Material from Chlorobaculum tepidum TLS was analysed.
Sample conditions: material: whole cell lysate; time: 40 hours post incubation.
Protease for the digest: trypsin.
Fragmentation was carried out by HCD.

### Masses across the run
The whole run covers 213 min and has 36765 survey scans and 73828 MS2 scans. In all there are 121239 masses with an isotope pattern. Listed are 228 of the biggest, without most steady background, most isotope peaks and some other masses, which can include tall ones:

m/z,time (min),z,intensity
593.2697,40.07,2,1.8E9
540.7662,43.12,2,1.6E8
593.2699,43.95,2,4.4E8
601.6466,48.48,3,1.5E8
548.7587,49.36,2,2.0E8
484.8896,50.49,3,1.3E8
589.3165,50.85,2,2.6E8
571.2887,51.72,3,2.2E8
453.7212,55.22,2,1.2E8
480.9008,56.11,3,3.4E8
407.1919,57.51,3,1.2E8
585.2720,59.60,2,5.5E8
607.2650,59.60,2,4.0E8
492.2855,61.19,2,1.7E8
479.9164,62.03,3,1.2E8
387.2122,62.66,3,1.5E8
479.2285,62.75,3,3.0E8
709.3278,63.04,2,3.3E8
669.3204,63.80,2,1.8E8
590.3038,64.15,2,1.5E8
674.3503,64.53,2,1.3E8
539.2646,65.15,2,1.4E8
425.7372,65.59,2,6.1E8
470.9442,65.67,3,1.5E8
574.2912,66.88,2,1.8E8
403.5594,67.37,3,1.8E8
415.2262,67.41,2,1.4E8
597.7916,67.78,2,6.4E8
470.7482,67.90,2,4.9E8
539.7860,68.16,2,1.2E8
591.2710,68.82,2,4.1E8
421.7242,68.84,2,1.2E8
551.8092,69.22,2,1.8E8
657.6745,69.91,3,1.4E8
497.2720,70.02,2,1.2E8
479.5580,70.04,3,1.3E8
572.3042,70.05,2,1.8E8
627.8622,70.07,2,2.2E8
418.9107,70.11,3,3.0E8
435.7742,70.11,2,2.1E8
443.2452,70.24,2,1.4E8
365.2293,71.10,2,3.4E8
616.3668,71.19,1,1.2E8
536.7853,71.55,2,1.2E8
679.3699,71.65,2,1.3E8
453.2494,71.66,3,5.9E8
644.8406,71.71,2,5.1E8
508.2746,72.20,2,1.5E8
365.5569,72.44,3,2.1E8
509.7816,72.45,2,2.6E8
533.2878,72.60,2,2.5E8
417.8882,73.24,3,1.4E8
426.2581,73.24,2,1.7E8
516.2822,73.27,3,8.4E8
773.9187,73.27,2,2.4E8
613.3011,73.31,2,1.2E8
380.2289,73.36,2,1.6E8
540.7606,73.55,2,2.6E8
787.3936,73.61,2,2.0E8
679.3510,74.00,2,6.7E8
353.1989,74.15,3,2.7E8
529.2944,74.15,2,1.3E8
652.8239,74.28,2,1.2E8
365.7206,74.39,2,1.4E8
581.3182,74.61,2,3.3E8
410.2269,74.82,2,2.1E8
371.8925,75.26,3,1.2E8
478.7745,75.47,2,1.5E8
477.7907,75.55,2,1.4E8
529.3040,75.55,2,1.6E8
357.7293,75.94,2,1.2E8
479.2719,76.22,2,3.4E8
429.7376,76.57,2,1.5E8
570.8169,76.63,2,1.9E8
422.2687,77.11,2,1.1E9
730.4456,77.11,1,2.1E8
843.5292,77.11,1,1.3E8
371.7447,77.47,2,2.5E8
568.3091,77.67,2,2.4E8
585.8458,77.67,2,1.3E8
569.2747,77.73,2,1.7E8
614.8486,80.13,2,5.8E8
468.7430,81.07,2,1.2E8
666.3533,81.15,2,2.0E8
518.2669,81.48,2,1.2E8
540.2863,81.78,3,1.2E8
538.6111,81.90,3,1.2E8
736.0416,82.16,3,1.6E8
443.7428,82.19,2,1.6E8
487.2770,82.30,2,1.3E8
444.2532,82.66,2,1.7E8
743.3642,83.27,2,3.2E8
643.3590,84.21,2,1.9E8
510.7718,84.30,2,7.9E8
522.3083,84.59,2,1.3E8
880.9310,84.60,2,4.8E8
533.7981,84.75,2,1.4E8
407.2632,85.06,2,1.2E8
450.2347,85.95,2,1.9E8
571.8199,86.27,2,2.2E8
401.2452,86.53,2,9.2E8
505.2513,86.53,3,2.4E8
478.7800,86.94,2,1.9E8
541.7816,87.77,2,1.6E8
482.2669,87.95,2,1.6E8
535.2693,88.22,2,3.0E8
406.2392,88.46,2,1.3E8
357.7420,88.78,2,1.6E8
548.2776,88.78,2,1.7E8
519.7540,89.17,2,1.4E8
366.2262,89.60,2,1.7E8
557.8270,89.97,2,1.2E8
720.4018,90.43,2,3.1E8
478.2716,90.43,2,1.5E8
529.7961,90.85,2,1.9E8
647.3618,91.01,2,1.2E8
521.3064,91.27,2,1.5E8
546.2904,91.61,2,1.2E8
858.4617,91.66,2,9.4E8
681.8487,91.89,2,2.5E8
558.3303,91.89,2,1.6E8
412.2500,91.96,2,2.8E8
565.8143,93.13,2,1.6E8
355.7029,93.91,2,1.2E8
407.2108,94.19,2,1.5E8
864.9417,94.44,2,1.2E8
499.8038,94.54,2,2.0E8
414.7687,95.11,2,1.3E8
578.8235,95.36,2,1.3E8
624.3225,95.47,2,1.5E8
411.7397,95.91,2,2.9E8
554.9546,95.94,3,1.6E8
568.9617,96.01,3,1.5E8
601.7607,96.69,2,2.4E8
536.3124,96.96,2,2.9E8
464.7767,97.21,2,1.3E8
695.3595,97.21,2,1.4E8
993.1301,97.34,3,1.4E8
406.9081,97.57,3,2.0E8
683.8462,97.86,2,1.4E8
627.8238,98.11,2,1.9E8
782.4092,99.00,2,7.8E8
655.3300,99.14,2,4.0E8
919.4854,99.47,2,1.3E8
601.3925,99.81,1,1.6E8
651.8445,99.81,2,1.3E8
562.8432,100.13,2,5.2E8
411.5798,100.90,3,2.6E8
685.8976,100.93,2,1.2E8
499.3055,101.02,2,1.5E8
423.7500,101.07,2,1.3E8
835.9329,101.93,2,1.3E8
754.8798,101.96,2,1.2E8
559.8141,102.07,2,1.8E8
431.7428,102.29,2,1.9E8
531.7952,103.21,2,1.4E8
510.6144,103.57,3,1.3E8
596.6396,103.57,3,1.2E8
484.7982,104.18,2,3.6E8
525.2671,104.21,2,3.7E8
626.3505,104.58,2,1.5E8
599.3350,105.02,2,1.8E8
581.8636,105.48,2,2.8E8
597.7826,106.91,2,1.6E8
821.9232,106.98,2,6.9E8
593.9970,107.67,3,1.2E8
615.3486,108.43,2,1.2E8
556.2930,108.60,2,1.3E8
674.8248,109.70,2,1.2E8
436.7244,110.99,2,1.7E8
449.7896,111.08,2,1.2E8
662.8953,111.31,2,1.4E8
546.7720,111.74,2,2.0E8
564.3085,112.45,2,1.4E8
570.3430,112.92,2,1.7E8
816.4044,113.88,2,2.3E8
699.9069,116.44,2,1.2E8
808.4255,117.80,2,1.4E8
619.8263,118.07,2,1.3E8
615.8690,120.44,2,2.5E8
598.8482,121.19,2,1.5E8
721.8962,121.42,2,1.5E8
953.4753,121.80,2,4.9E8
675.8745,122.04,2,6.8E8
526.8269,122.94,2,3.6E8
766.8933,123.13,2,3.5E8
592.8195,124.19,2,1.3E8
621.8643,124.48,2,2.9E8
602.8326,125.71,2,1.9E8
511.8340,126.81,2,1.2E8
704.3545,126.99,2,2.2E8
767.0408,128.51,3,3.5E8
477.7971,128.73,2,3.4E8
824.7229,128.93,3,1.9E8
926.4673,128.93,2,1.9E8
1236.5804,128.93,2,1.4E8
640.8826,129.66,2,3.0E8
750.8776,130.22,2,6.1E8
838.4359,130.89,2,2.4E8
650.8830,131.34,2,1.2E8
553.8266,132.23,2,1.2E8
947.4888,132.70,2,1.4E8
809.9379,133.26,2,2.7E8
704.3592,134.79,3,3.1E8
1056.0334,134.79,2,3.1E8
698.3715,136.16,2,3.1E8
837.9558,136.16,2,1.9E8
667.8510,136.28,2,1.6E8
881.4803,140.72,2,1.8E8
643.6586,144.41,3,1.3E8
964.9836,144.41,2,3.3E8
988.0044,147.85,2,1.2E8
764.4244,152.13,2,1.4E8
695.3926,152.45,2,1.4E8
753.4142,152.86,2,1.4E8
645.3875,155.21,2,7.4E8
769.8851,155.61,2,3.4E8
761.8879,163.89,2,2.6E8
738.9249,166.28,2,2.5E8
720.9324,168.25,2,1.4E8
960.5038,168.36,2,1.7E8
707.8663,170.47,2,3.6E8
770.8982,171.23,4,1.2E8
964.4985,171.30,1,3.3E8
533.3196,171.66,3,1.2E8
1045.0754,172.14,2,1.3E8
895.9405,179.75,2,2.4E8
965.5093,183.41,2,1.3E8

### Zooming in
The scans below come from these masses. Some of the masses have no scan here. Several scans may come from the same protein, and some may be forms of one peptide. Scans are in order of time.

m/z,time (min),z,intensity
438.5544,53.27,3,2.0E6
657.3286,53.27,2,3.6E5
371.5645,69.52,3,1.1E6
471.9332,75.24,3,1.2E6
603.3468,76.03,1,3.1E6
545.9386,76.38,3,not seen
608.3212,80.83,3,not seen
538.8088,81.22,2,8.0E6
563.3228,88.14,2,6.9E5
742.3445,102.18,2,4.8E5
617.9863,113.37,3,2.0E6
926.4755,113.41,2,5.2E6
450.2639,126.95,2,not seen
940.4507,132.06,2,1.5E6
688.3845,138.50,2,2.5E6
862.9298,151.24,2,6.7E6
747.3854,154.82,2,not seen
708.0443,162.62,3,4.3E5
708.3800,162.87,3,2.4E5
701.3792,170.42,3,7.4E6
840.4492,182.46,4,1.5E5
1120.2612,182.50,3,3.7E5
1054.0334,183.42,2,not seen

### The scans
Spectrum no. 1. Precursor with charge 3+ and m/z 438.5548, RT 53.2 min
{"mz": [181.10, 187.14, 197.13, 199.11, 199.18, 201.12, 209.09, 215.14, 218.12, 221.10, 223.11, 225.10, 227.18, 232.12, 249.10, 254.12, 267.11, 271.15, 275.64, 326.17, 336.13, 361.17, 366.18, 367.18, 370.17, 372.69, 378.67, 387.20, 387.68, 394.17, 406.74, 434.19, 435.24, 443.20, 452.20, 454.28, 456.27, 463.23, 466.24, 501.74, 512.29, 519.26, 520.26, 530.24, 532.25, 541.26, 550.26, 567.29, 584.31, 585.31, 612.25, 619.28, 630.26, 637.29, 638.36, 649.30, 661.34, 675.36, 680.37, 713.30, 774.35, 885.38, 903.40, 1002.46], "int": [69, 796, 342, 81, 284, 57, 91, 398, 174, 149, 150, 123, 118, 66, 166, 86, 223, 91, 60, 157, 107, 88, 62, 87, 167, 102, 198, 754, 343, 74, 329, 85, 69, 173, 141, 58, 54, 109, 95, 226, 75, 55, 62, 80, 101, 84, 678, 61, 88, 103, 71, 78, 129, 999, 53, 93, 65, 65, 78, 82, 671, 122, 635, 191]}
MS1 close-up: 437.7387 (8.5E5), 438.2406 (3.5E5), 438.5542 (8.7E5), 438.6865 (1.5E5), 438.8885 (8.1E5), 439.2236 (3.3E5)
Top hit: LTPVEHSYPDR
Probability correct: 0.99
From: 8-oxo-dGTP diphosphatase (CT0687, Q8KEK1)
Matched peaks: 387.20 y3, 550.26 y4, 275.64 y4²⁺, 637.29 y5, 774.35 y6, 387.68 y6²⁺, 903.40 y7, 452.20 y7²⁺, 1002.46 y8, 501.74 y8²⁺, 367.18 y9³⁺, 215.14 b2, 370.17 y3-NH3, 532.25 y4-H2O, 619.28 y5-H2O, 378.67 y6-H2O²⁺, 885.38 y7-H2O, 443.20 y7-H2O²⁺, 541.26 y9-H2O²⁺, 197.13 b2-H2O, 187.14 a2, 181.10 internal TP-H2O, 199.11 internal TP, 225.10 internal HS, 249.10 internal EH-H2O, 267.11 internal EH, 326.17 internal PVE, 366.18 internal VEH, 463.23 internal PVEH

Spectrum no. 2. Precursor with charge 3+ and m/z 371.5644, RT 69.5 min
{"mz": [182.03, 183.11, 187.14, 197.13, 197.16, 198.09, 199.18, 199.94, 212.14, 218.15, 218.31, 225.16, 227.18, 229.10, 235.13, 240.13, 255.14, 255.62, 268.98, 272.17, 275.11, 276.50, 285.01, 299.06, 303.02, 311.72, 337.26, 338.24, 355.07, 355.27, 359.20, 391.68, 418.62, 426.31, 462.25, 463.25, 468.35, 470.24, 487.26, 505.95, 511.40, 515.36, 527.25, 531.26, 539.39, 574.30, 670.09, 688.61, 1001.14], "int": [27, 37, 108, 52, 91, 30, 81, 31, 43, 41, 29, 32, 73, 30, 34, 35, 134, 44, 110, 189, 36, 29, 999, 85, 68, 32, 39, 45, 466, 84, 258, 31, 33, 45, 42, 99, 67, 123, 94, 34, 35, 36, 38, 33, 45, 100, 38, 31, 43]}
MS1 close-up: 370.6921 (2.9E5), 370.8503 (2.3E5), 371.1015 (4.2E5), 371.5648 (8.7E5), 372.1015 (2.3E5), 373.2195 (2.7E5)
Top hit: KLILASQSPR
Probability correct: 0.99
From: dTTP/UTP pyrophosphatase (maf, Q8KDS1)
Matched peaks: 272.17 y2, 359.20 y3, 487.26 y4, 574.30 y5, 355.27 b3, 468.35 b4, 539.39 b5, 255.14 y2-NH3, 470.24 y4-NH3, 235.13 y4-H2O²⁺, 225.16 b2-NH3, 337.26 b3-H2O, 338.24 b3-NH3

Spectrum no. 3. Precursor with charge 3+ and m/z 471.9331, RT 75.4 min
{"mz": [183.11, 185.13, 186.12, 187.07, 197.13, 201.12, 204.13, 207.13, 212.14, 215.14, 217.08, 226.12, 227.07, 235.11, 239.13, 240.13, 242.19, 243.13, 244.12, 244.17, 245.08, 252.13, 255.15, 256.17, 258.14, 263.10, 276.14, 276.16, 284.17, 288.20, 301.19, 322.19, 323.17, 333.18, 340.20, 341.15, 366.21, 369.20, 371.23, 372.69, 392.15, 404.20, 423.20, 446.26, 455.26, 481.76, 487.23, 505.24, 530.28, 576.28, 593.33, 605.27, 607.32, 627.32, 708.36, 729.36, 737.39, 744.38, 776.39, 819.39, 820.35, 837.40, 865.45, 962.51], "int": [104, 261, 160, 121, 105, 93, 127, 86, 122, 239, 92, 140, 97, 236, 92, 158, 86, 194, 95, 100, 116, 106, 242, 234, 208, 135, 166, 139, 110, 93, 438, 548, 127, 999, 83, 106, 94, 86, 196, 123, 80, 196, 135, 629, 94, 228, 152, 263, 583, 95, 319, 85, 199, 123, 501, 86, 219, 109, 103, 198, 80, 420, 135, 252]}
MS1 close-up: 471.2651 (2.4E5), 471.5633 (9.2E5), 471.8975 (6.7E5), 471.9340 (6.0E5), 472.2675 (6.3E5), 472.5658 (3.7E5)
Top hit: IAAVPPGAPDQLHK
Probability correct: 0.99
From: 8-oxo-dGTP diphosphatase (CT0687, Q8KEK1)
Matched peaks: 284.17 y2, 737.39 y6, 369.20 y6²⁺, 865.45 y8, 962.51 y9, 481.76 y9²⁺, 530.28 y10²⁺, 185.13 b2, 256.17 b3
Probable co-eluting peptide: M[Oxidation]KQTAEDFLGEK, charge 3, m/z 471.56; its peaks: 276.14 b2, 276.16 y2, 333.18 y3, 404.20 b3, 446.26 y4, 505.24 b4, 576.28 b5, 593.33 y5, 708.36 y6, 820.35 b7, 837.40 y7

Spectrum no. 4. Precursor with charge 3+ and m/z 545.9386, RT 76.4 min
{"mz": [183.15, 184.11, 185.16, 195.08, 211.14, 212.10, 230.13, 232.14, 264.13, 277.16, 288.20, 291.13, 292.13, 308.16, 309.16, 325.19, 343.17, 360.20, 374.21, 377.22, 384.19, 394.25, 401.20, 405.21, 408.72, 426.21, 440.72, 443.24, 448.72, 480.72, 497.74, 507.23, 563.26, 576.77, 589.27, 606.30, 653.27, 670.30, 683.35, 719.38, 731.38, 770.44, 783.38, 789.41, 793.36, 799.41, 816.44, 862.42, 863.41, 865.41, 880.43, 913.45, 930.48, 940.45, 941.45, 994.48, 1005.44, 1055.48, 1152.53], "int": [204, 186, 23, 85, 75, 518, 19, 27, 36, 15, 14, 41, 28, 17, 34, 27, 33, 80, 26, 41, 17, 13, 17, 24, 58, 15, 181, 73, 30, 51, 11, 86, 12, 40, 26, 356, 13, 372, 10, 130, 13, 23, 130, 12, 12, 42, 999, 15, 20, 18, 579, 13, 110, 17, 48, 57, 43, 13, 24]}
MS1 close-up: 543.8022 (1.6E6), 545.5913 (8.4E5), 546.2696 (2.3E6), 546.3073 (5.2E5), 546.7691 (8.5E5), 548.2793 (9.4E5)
Top hit: IVDGVPDAGEHEELR
Probability correct: 0.90
From: 8-oxo-dGTP diphosphatase (CT0687, Q8KEK1)
Matched peaks: 288.20 y2, 683.35 y5, 940.45 y8, 1055.48 y9, 1152.53 y10, 576.77 y10²⁺, 185.16 a2

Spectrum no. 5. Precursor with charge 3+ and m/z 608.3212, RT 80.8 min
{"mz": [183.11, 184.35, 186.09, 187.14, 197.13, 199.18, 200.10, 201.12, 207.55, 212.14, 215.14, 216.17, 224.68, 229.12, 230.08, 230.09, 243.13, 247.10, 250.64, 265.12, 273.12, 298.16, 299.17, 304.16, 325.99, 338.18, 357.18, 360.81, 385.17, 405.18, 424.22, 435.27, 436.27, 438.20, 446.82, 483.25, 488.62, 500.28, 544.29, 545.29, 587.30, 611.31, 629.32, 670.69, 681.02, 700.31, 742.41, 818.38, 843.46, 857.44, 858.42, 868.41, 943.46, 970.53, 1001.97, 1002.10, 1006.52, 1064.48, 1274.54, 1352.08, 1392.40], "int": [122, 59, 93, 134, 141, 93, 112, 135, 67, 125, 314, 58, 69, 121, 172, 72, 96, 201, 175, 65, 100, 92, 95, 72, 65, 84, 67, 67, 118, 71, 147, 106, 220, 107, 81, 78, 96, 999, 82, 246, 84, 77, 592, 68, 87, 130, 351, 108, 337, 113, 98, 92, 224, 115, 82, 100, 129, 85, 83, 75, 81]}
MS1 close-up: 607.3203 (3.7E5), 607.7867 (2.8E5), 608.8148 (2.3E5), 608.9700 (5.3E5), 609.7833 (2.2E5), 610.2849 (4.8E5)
Top hit: no peptide assigned
Several fragments fit a peptide of similar m/z: WKSSGQGSYTIEPVER, charge 3, m/z 608.64; its peaks: 304.16 y2, 500.28 y4, 629.32 y5, 742.41 y6, 818.38 b8, 843.46 y7, 1006.52 y8

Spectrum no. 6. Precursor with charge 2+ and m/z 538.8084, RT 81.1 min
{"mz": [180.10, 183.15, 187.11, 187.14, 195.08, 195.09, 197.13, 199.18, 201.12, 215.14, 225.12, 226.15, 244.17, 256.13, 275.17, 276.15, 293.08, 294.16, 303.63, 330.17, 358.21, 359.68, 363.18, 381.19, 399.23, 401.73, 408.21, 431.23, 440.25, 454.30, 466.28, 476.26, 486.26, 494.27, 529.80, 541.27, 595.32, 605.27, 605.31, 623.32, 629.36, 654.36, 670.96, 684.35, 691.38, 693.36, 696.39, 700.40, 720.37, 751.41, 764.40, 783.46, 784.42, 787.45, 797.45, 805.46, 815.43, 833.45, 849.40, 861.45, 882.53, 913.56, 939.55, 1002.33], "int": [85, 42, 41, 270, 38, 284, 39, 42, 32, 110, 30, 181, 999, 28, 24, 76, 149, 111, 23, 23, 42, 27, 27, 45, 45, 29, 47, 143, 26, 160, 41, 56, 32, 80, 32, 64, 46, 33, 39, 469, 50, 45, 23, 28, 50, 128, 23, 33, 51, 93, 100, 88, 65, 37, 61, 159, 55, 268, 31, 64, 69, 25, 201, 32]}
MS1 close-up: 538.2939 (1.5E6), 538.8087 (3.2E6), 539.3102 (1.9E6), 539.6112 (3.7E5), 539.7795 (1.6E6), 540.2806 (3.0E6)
Top hit: HGVSIEPLPK
Probability correct: 0.99
From: Uroporphyrinogen-III synthase (hemD, Q8KCJ3)
Matched peaks: 244.17 y2, 454.30 y4, 783.46 y7, 882.53 y8, 939.55 y9, 195.09 b2, 294.16 b3, 381.19 b4, 494.27 b5, 623.32 b6, 720.37 b7, 833.45 b8, 226.15 y2-H2O, 276.15 b3-H2O, 363.18 b4-H2O, 476.26 b5-H2O, 466.28 a5, 595.32 a6, 805.46 a8, 529.80 p-H2O²⁺, 187.11 internal VS, 201.12 internal SI, 330.17 internal SIE

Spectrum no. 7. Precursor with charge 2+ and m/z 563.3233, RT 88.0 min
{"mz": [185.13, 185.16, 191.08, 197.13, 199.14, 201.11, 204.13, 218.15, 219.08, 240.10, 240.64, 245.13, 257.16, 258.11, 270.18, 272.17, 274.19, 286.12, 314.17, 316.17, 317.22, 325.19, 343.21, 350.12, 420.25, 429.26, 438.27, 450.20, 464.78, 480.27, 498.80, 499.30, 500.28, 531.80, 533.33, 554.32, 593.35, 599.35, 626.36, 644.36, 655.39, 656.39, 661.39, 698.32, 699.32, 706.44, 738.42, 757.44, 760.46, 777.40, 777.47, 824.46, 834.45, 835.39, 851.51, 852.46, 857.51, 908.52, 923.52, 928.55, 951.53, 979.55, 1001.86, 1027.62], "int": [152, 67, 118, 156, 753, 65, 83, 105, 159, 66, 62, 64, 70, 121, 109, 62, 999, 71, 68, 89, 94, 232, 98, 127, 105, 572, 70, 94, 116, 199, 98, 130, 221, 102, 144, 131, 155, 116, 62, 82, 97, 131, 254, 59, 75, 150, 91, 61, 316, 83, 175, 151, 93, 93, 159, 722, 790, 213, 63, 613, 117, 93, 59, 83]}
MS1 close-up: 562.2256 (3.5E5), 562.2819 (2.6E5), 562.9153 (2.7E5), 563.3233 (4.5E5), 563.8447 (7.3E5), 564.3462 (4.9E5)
Top hit: unassigned
Several fragments fit a peptide of similar m/z: VVAPVQLTTAK, charge 2, m/z 563.85; its peaks: 199.14 b2, 218.15 y2, 270.18 b3, 420.25 y4, 533.33 y5, 661.39 y6, 760.46 y7, 857.51 y8, 928.55 y9, 1027.62 y10

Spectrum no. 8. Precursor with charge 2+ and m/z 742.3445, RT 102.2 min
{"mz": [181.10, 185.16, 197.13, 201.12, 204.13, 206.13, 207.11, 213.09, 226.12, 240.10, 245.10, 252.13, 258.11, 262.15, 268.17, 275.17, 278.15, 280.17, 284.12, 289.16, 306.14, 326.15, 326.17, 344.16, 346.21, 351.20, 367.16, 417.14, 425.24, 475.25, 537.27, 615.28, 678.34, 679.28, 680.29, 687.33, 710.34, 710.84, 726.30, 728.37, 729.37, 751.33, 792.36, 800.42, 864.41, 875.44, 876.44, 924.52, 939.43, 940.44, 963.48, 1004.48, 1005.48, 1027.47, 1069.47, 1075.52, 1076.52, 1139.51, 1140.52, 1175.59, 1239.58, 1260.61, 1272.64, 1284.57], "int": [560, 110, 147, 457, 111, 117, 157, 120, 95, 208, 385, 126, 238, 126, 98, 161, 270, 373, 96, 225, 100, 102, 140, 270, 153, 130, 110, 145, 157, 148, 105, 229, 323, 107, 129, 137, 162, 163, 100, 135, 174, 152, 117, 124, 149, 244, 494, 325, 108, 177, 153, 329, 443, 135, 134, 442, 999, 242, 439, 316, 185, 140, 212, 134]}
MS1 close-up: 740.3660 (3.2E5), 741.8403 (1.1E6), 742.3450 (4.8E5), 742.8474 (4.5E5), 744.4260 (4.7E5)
Top hit: no confident match
Several fragments fit a peptide of similar m/z: TVEQYIEM[Oxidation]EAAGK, charge 2, m/z 742.85; its peaks: 201.12 b2, 204.13 y2, 275.17 y3, 346.21 y4, 475.25 y5, 751.33 y7, 864.41 y8, 1027.47 y9, 1284.57 y11

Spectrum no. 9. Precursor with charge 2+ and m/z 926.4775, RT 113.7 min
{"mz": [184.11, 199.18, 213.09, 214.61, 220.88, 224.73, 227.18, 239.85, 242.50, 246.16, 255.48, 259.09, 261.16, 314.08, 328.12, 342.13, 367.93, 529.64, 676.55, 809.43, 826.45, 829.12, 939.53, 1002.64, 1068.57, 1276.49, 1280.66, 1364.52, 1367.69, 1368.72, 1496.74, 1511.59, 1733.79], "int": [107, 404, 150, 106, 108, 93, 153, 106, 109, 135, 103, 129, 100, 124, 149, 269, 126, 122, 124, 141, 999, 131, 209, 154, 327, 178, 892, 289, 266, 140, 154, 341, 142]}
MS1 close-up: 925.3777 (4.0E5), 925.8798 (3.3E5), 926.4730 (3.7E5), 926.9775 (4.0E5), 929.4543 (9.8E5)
Top hit: LLEESPDELPNLQQAR
Probability correct: 0.99
From: Uroporphyrinogen-III synthase (hemD, Q8KCJ3)
Matched peaks: 246.16 y2, 826.45 y7, 939.53 y8, 1068.57 y9, 1280.66 y11, 1367.69 y12, 1496.74 y13, 227.18 b2, 809.43 y7-NH3, 199.18 a2, 213.09 internal PD, 259.09 internal EE, 342.13 internal PDE

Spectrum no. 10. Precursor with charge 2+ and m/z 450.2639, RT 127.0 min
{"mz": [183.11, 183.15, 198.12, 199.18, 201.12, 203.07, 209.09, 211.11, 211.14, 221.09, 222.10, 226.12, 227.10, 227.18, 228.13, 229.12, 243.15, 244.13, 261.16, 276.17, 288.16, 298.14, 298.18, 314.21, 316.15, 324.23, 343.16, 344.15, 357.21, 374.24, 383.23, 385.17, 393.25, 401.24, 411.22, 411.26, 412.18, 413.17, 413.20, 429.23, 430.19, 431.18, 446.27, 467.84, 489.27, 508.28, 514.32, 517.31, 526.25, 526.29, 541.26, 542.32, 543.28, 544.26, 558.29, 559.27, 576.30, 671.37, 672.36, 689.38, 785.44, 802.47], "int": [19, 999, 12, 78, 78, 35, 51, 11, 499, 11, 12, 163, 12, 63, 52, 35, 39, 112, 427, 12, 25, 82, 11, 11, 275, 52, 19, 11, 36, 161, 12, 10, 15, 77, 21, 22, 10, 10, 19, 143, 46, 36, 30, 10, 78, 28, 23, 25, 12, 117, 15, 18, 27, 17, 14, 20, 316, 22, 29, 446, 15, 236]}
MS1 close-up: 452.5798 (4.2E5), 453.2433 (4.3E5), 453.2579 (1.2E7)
Top hit: ILSPDLNK
Probability correct: 0.99
From: Uncharacterized protein (CT1700, Q8KBT3)
Matched peaks: 261.16 y2, 374.24 y3, 489.27 y4, 227.18 b2, 314.21 b3, 411.26 b4, 526.29 b5, 243.15 y2-H2O, 244.13 y2-NH3, 357.21 y3-NH3, 393.25 b4-H2O, 508.28 b5-H2O, 199.18 a2, 298.18 internal LSP, 343.16 internal DLN, 413.20 internal LSPD

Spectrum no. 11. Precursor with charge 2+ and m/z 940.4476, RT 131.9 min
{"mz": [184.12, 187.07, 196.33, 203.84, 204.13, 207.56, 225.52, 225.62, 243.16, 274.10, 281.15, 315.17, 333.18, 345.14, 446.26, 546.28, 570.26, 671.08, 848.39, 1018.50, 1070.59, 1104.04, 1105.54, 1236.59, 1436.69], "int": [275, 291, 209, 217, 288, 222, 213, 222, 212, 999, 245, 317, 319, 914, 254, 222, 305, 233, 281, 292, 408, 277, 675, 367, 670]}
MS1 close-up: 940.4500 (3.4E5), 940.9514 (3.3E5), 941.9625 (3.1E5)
Top hit: SADAVSLMSGIDASEIEGK
Probability correct: 0.99
From: Uroporphyrinogen-III synthase (hemD, Q8KCJ3)
Matched peaks: 204.13 y2, 333.18 y3, 446.26 y4, 1018.50 y10, 1105.54 y11, 1436.69 y14, 274.10 b3, 345.14 b4, 315.17 y3-H2O, 187.07 internal AD

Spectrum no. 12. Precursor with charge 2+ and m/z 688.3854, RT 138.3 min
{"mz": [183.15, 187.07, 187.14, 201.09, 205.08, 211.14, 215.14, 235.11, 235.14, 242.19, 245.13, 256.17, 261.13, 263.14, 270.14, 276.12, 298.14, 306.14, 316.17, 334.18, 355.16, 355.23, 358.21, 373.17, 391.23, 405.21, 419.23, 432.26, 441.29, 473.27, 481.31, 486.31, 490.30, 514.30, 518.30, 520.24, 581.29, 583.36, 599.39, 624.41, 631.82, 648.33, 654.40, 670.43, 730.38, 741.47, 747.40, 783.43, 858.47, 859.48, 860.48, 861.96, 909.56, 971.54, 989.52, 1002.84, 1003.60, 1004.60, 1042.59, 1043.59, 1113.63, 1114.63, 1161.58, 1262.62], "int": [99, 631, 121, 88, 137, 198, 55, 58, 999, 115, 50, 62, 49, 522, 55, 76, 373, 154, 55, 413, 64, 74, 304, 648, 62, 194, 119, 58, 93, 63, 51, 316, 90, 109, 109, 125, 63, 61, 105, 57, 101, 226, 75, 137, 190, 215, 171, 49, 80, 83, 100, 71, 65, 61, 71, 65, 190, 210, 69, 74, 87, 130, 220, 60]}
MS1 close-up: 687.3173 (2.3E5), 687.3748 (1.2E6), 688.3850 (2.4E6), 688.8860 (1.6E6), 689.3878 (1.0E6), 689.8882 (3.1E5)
Top hit: VYAALKPLFPAEG
Probability correct: 0.99
From: dTTP/UTP pyrophosphatase (maf, Q8KDS1)
Matched peaks: 205.08 y2, 276.12 y3, 373.17 y4, 520.24 y5, 730.38 y7, 858.47 y8, 1042.59 y10, 1113.63 y11, 263.14 b2, 334.18 b3, 405.21 b4, 518.30 b5, 1003.60 b9, 187.07 y2-H2O, 355.16 y4-H2O, 245.13 b2-H2O, 316.17 b3-H2O, 235.14 a2, 490.30 a5, 183.15 internal PL-CO, 201.09 internal AE, 211.14 internal PL, 235.11 internal YA, 242.19 internal LK, 256.17 internal AAL, 298.14 internal PAE, 306.14 internal YAA, 358.21 internal PLF, 419.23 internal YAAL, 486.31 internal KPLF, 859.48 y8+i, 1004.60 b9+i, 1043.59 y10+i

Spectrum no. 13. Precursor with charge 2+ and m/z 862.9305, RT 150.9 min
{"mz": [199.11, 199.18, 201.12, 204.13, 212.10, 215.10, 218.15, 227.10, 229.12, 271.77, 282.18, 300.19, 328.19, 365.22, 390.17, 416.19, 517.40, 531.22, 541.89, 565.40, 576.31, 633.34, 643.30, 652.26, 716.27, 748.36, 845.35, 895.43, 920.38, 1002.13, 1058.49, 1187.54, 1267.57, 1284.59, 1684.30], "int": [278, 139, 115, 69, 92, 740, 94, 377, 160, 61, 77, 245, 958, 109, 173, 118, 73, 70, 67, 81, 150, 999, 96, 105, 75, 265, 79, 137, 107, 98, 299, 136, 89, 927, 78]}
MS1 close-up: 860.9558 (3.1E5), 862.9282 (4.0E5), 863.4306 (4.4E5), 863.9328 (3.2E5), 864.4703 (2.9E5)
Top hit: VDIIPEYFDGPNFAK
Probability correct: 0.99
From: Uroporphyrinogen-III synthase (hemD, Q8KCJ3)
Matched peaks: 218.15 y2, 365.22 y3, 576.31 y5, 633.34 y6, 748.36 y7, 895.43 y8, 1058.49 y9, 1187.54 y10, 1284.59 y11, 215.10 b2, 328.19 b3, 201.12 y2-NH3, 1267.57 y11-NH3, 300.19 a3, 199.11 internal PE-CO, 212.10 internal PN, 227.10 internal PE, 229.12 internal DI, 390.17 internal PEY, 416.19 internal GPNF, 652.26 internal PEYFD

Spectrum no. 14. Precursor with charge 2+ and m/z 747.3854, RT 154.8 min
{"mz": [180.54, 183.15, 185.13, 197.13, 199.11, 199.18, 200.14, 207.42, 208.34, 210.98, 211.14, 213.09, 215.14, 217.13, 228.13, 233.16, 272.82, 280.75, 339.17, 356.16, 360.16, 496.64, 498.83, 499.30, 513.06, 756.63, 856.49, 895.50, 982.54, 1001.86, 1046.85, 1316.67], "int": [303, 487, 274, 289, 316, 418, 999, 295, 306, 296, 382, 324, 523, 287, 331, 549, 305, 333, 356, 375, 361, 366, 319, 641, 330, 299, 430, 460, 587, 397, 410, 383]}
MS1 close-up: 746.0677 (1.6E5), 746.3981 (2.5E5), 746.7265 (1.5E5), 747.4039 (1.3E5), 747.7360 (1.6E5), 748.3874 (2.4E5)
Top hit: not identified

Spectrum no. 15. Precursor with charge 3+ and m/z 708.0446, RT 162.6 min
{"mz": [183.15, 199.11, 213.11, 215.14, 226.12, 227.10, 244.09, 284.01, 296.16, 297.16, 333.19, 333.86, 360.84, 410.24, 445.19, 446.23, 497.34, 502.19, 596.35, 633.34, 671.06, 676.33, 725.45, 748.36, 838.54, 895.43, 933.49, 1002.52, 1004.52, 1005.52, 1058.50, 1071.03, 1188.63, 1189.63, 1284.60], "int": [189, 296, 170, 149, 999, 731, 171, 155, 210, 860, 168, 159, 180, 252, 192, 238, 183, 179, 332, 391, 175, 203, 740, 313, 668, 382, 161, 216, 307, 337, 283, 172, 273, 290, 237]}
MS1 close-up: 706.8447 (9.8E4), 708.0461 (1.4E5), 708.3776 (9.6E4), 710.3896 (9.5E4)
Against scan 13, this peptide measures about 397.27 Da heavier. Shared peaks include scan 13's y6, y7, y8, y9 and y11. Moved by the same mass: that scan's b3 to 725.45 (b7 here).
Top hit: LGVKVDIIPEYFDGPNFAK
Probability correct: 0.90
From: Uroporphyrinogen-III synthase (hemD, Q8KCJ3)
Matched peaks: 633.34 y6, 748.36 y7, 895.43 y8, 1058.50 y9, 1284.60 y11, 497.34 b5, 725.45 b7, 838.54 b8

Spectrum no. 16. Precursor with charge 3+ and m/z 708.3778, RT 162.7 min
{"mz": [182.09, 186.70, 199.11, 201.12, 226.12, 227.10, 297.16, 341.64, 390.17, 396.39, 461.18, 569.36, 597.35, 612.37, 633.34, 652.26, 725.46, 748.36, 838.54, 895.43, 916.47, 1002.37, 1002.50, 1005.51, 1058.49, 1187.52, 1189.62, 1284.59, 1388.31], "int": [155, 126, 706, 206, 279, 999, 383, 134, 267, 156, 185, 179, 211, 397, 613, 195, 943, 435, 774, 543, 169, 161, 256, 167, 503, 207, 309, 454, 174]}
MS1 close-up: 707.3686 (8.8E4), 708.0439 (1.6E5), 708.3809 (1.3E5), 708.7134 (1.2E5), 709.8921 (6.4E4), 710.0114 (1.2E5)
Top hit: LGVKVDIIPEYFDGPNFAK isolated at M+1
Probability correct: 0.90
From: Uroporphyrinogen-III synthase (hemD, Q8KCJ3)
Matched peaks: 633.34 y6, 748.36 y7, 895.43 y8, 1058.49 y9, 1284.59 y11, 612.37 b6, 725.46 b7, 838.54 b8, 201.12 y2-NH3, 199.11 internal PE-CO, 227.10 internal PE, 390.17 internal PEY, 652.26 internal PEYFD

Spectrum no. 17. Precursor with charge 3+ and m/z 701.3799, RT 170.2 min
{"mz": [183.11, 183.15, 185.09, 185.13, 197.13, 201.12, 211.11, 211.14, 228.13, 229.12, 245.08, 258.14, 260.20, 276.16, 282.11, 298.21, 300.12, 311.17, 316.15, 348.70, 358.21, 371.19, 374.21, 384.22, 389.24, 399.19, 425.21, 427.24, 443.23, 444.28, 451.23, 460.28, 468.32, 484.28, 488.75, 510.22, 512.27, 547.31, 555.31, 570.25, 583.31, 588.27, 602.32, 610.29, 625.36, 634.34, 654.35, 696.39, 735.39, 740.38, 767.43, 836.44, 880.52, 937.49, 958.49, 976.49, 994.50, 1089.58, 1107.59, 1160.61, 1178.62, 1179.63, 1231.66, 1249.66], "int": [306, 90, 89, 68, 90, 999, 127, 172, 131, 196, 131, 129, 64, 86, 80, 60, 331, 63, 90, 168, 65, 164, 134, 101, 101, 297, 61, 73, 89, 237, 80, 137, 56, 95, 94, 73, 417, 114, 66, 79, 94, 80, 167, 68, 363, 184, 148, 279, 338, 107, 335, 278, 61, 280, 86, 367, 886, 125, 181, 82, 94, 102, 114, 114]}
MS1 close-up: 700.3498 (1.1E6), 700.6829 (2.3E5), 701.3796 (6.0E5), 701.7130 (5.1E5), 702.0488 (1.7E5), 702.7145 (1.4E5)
Top hit: EVPSDVLIAAIGTTTSSALEK
Probability correct: 0.99
From: Uroporphyrinogen-III synthase (hemD, Q8KCJ3)
Matched peaks: 276.16 y2, 389.24 y3, 460.28 y4, 547.31 y5, 634.34 y6, 735.39 y7, 836.44 y8, 937.49 y9, 994.50 y10, 1107.59 y11, 1178.62 y12, 1249.66 y13, 229.12 b2, 740.38 b7, 258.14 y2-H2O, 976.49 y10-H2O, 488.75 y10-H2O²⁺, 1089.58 y11-H2O, 1160.61 y12-H2O, 1231.66 y13-H2O, 211.11 b2-H2O, 510.22 b5-H2O, 201.12 a2, 185.09 internal PS, 185.13 internal IA, 197.13 internal VP, 282.11 internal PSD-H2O, 298.21 internal LIA, 300.12 internal PSD, 399.19 internal VPSD, 512.27 internal PSDVL, 625.36 internal PSDVLI, 1179.63 y12+i

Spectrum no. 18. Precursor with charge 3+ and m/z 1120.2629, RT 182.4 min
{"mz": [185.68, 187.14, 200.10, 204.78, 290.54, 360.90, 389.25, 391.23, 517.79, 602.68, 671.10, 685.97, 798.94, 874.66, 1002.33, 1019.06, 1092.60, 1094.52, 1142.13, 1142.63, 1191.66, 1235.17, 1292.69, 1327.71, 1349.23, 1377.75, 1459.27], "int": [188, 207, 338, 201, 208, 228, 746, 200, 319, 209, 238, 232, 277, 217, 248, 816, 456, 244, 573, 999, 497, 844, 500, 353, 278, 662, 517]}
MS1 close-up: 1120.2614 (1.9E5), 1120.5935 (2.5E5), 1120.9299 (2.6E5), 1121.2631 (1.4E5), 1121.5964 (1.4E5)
Top hit: ELAQYGLDSVVFPTIEIRPVTGWSVPDLTR
Probability correct: 0.90
From: Uroporphyrinogen-III synthase (hemD, Q8KCJ3)
Matched peaks: 389.25 y3, 1327.71 y12, 798.94 y14²⁺, 1019.06 y18²⁺, 1092.60 y19²⁺, 1142.13 y20²⁺, 1191.66 y21²⁺, 1235.17 y22²⁺, 1292.69 y23²⁺, 1349.23 y24²⁺, 1377.75 y25²⁺, 1459.27 y26²⁺, 200.10 internal AQ, 1142.63 y20²⁺+i

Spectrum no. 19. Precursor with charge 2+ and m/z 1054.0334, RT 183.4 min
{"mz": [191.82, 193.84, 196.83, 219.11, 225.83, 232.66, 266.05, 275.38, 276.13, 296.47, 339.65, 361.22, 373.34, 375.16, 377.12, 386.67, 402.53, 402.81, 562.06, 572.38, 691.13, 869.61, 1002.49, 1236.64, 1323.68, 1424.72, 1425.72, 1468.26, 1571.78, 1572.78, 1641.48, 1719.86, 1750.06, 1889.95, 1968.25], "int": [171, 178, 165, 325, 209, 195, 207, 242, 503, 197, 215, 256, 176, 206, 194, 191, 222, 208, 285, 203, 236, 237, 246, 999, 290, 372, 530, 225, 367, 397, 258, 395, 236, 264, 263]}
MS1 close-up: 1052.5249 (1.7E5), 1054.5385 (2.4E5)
Top hit: FAGIFFTSPNSVQFFLER
Probability correct: 0.90
From: Uroporphyrinogen-III synthase (hemD, Q8KCJ3)
Matched peaks: 1236.64 y10, 1323.68 y11, 1424.72 y12, 1571.78 y13, 219.11 b2, 276.13 b3, 1425.72 y12+i, 1572.78 y13+i

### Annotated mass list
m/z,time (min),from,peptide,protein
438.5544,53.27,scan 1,LTPVEHSYPDR,8-oxo-dGTP diphosphatase (Q8KEK1)
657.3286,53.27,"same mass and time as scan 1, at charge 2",LTPVEHSYPDR,8-oxo-dGTP diphosphatase (Q8KEK1)
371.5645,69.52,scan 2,KLILASQSPR,maf
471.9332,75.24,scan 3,IAAVPPGAPDQLHK,8-oxo-dGTP diphosphatase (Q8KEK1)
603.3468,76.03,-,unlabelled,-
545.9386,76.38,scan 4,IVDGVPDAGEHEELR,8-oxo-dGTP diphosphatase (Q8KEK1)
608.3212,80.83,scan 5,unlabelled,-
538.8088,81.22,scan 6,HGVSIEPLPK,hemD
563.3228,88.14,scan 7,unlabelled,-
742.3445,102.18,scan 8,unlabelled,-
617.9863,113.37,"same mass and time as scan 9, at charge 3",LLEESPDELPNLQQAR,hemD
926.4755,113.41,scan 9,LLEESPDELPNLQQAR,hemD
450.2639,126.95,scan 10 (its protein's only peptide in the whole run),ILSPDLNK,Uncharacterized protein (Q8KBT3) (rests on one peptide)
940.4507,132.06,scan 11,SADAVSLMSGIDASEIEGK,hemD
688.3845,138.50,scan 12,VYAALKPLFPAEG,maf
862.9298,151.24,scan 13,VDIIPEYFDGPNFAK,hemD
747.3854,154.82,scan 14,unlabelled,-
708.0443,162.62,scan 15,LGVKVDIIPEYFDGPNFAK,hemD
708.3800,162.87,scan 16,LGVKVDIIPEYFDGPNFAK isolated at M+1,hemD
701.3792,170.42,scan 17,EVPSDVLIAAIGTTTSSALEK,hemD
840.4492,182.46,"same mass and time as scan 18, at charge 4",ELAQYGLDSVVFPTIEIRPVTGWSVPDLTR,hemD
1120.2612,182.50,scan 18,ELAQYGLDSVVFPTIEIRPVTGWSVPDLTR,hemD
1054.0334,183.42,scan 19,FAGIFFTSPNSVQFFLER,hemD

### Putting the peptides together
- Scans 1, 3 and 4: 3 peptides of 8-oxo-dGTP diphosphatase (CT0687, Q8KEK1). These scans cover residues 67-77, 88-102 and 129-142 of its 144 residues.
- Scans 2 and 12: 2 peptides of dTTP/UTP pyrophosphatase (maf, Q8KDS1). These scans cover residues 6-15 and 185-197 of its 197 residues.
- Scans 6, 9, 11, 13, 15, 16, 17, 18 and 19: 8 peptides of Uroporphyrinogen-III synthase (hemD, Q8KCJ3). These scans cover residues 19-82, 97-125 and 200-239 of its 246 residues.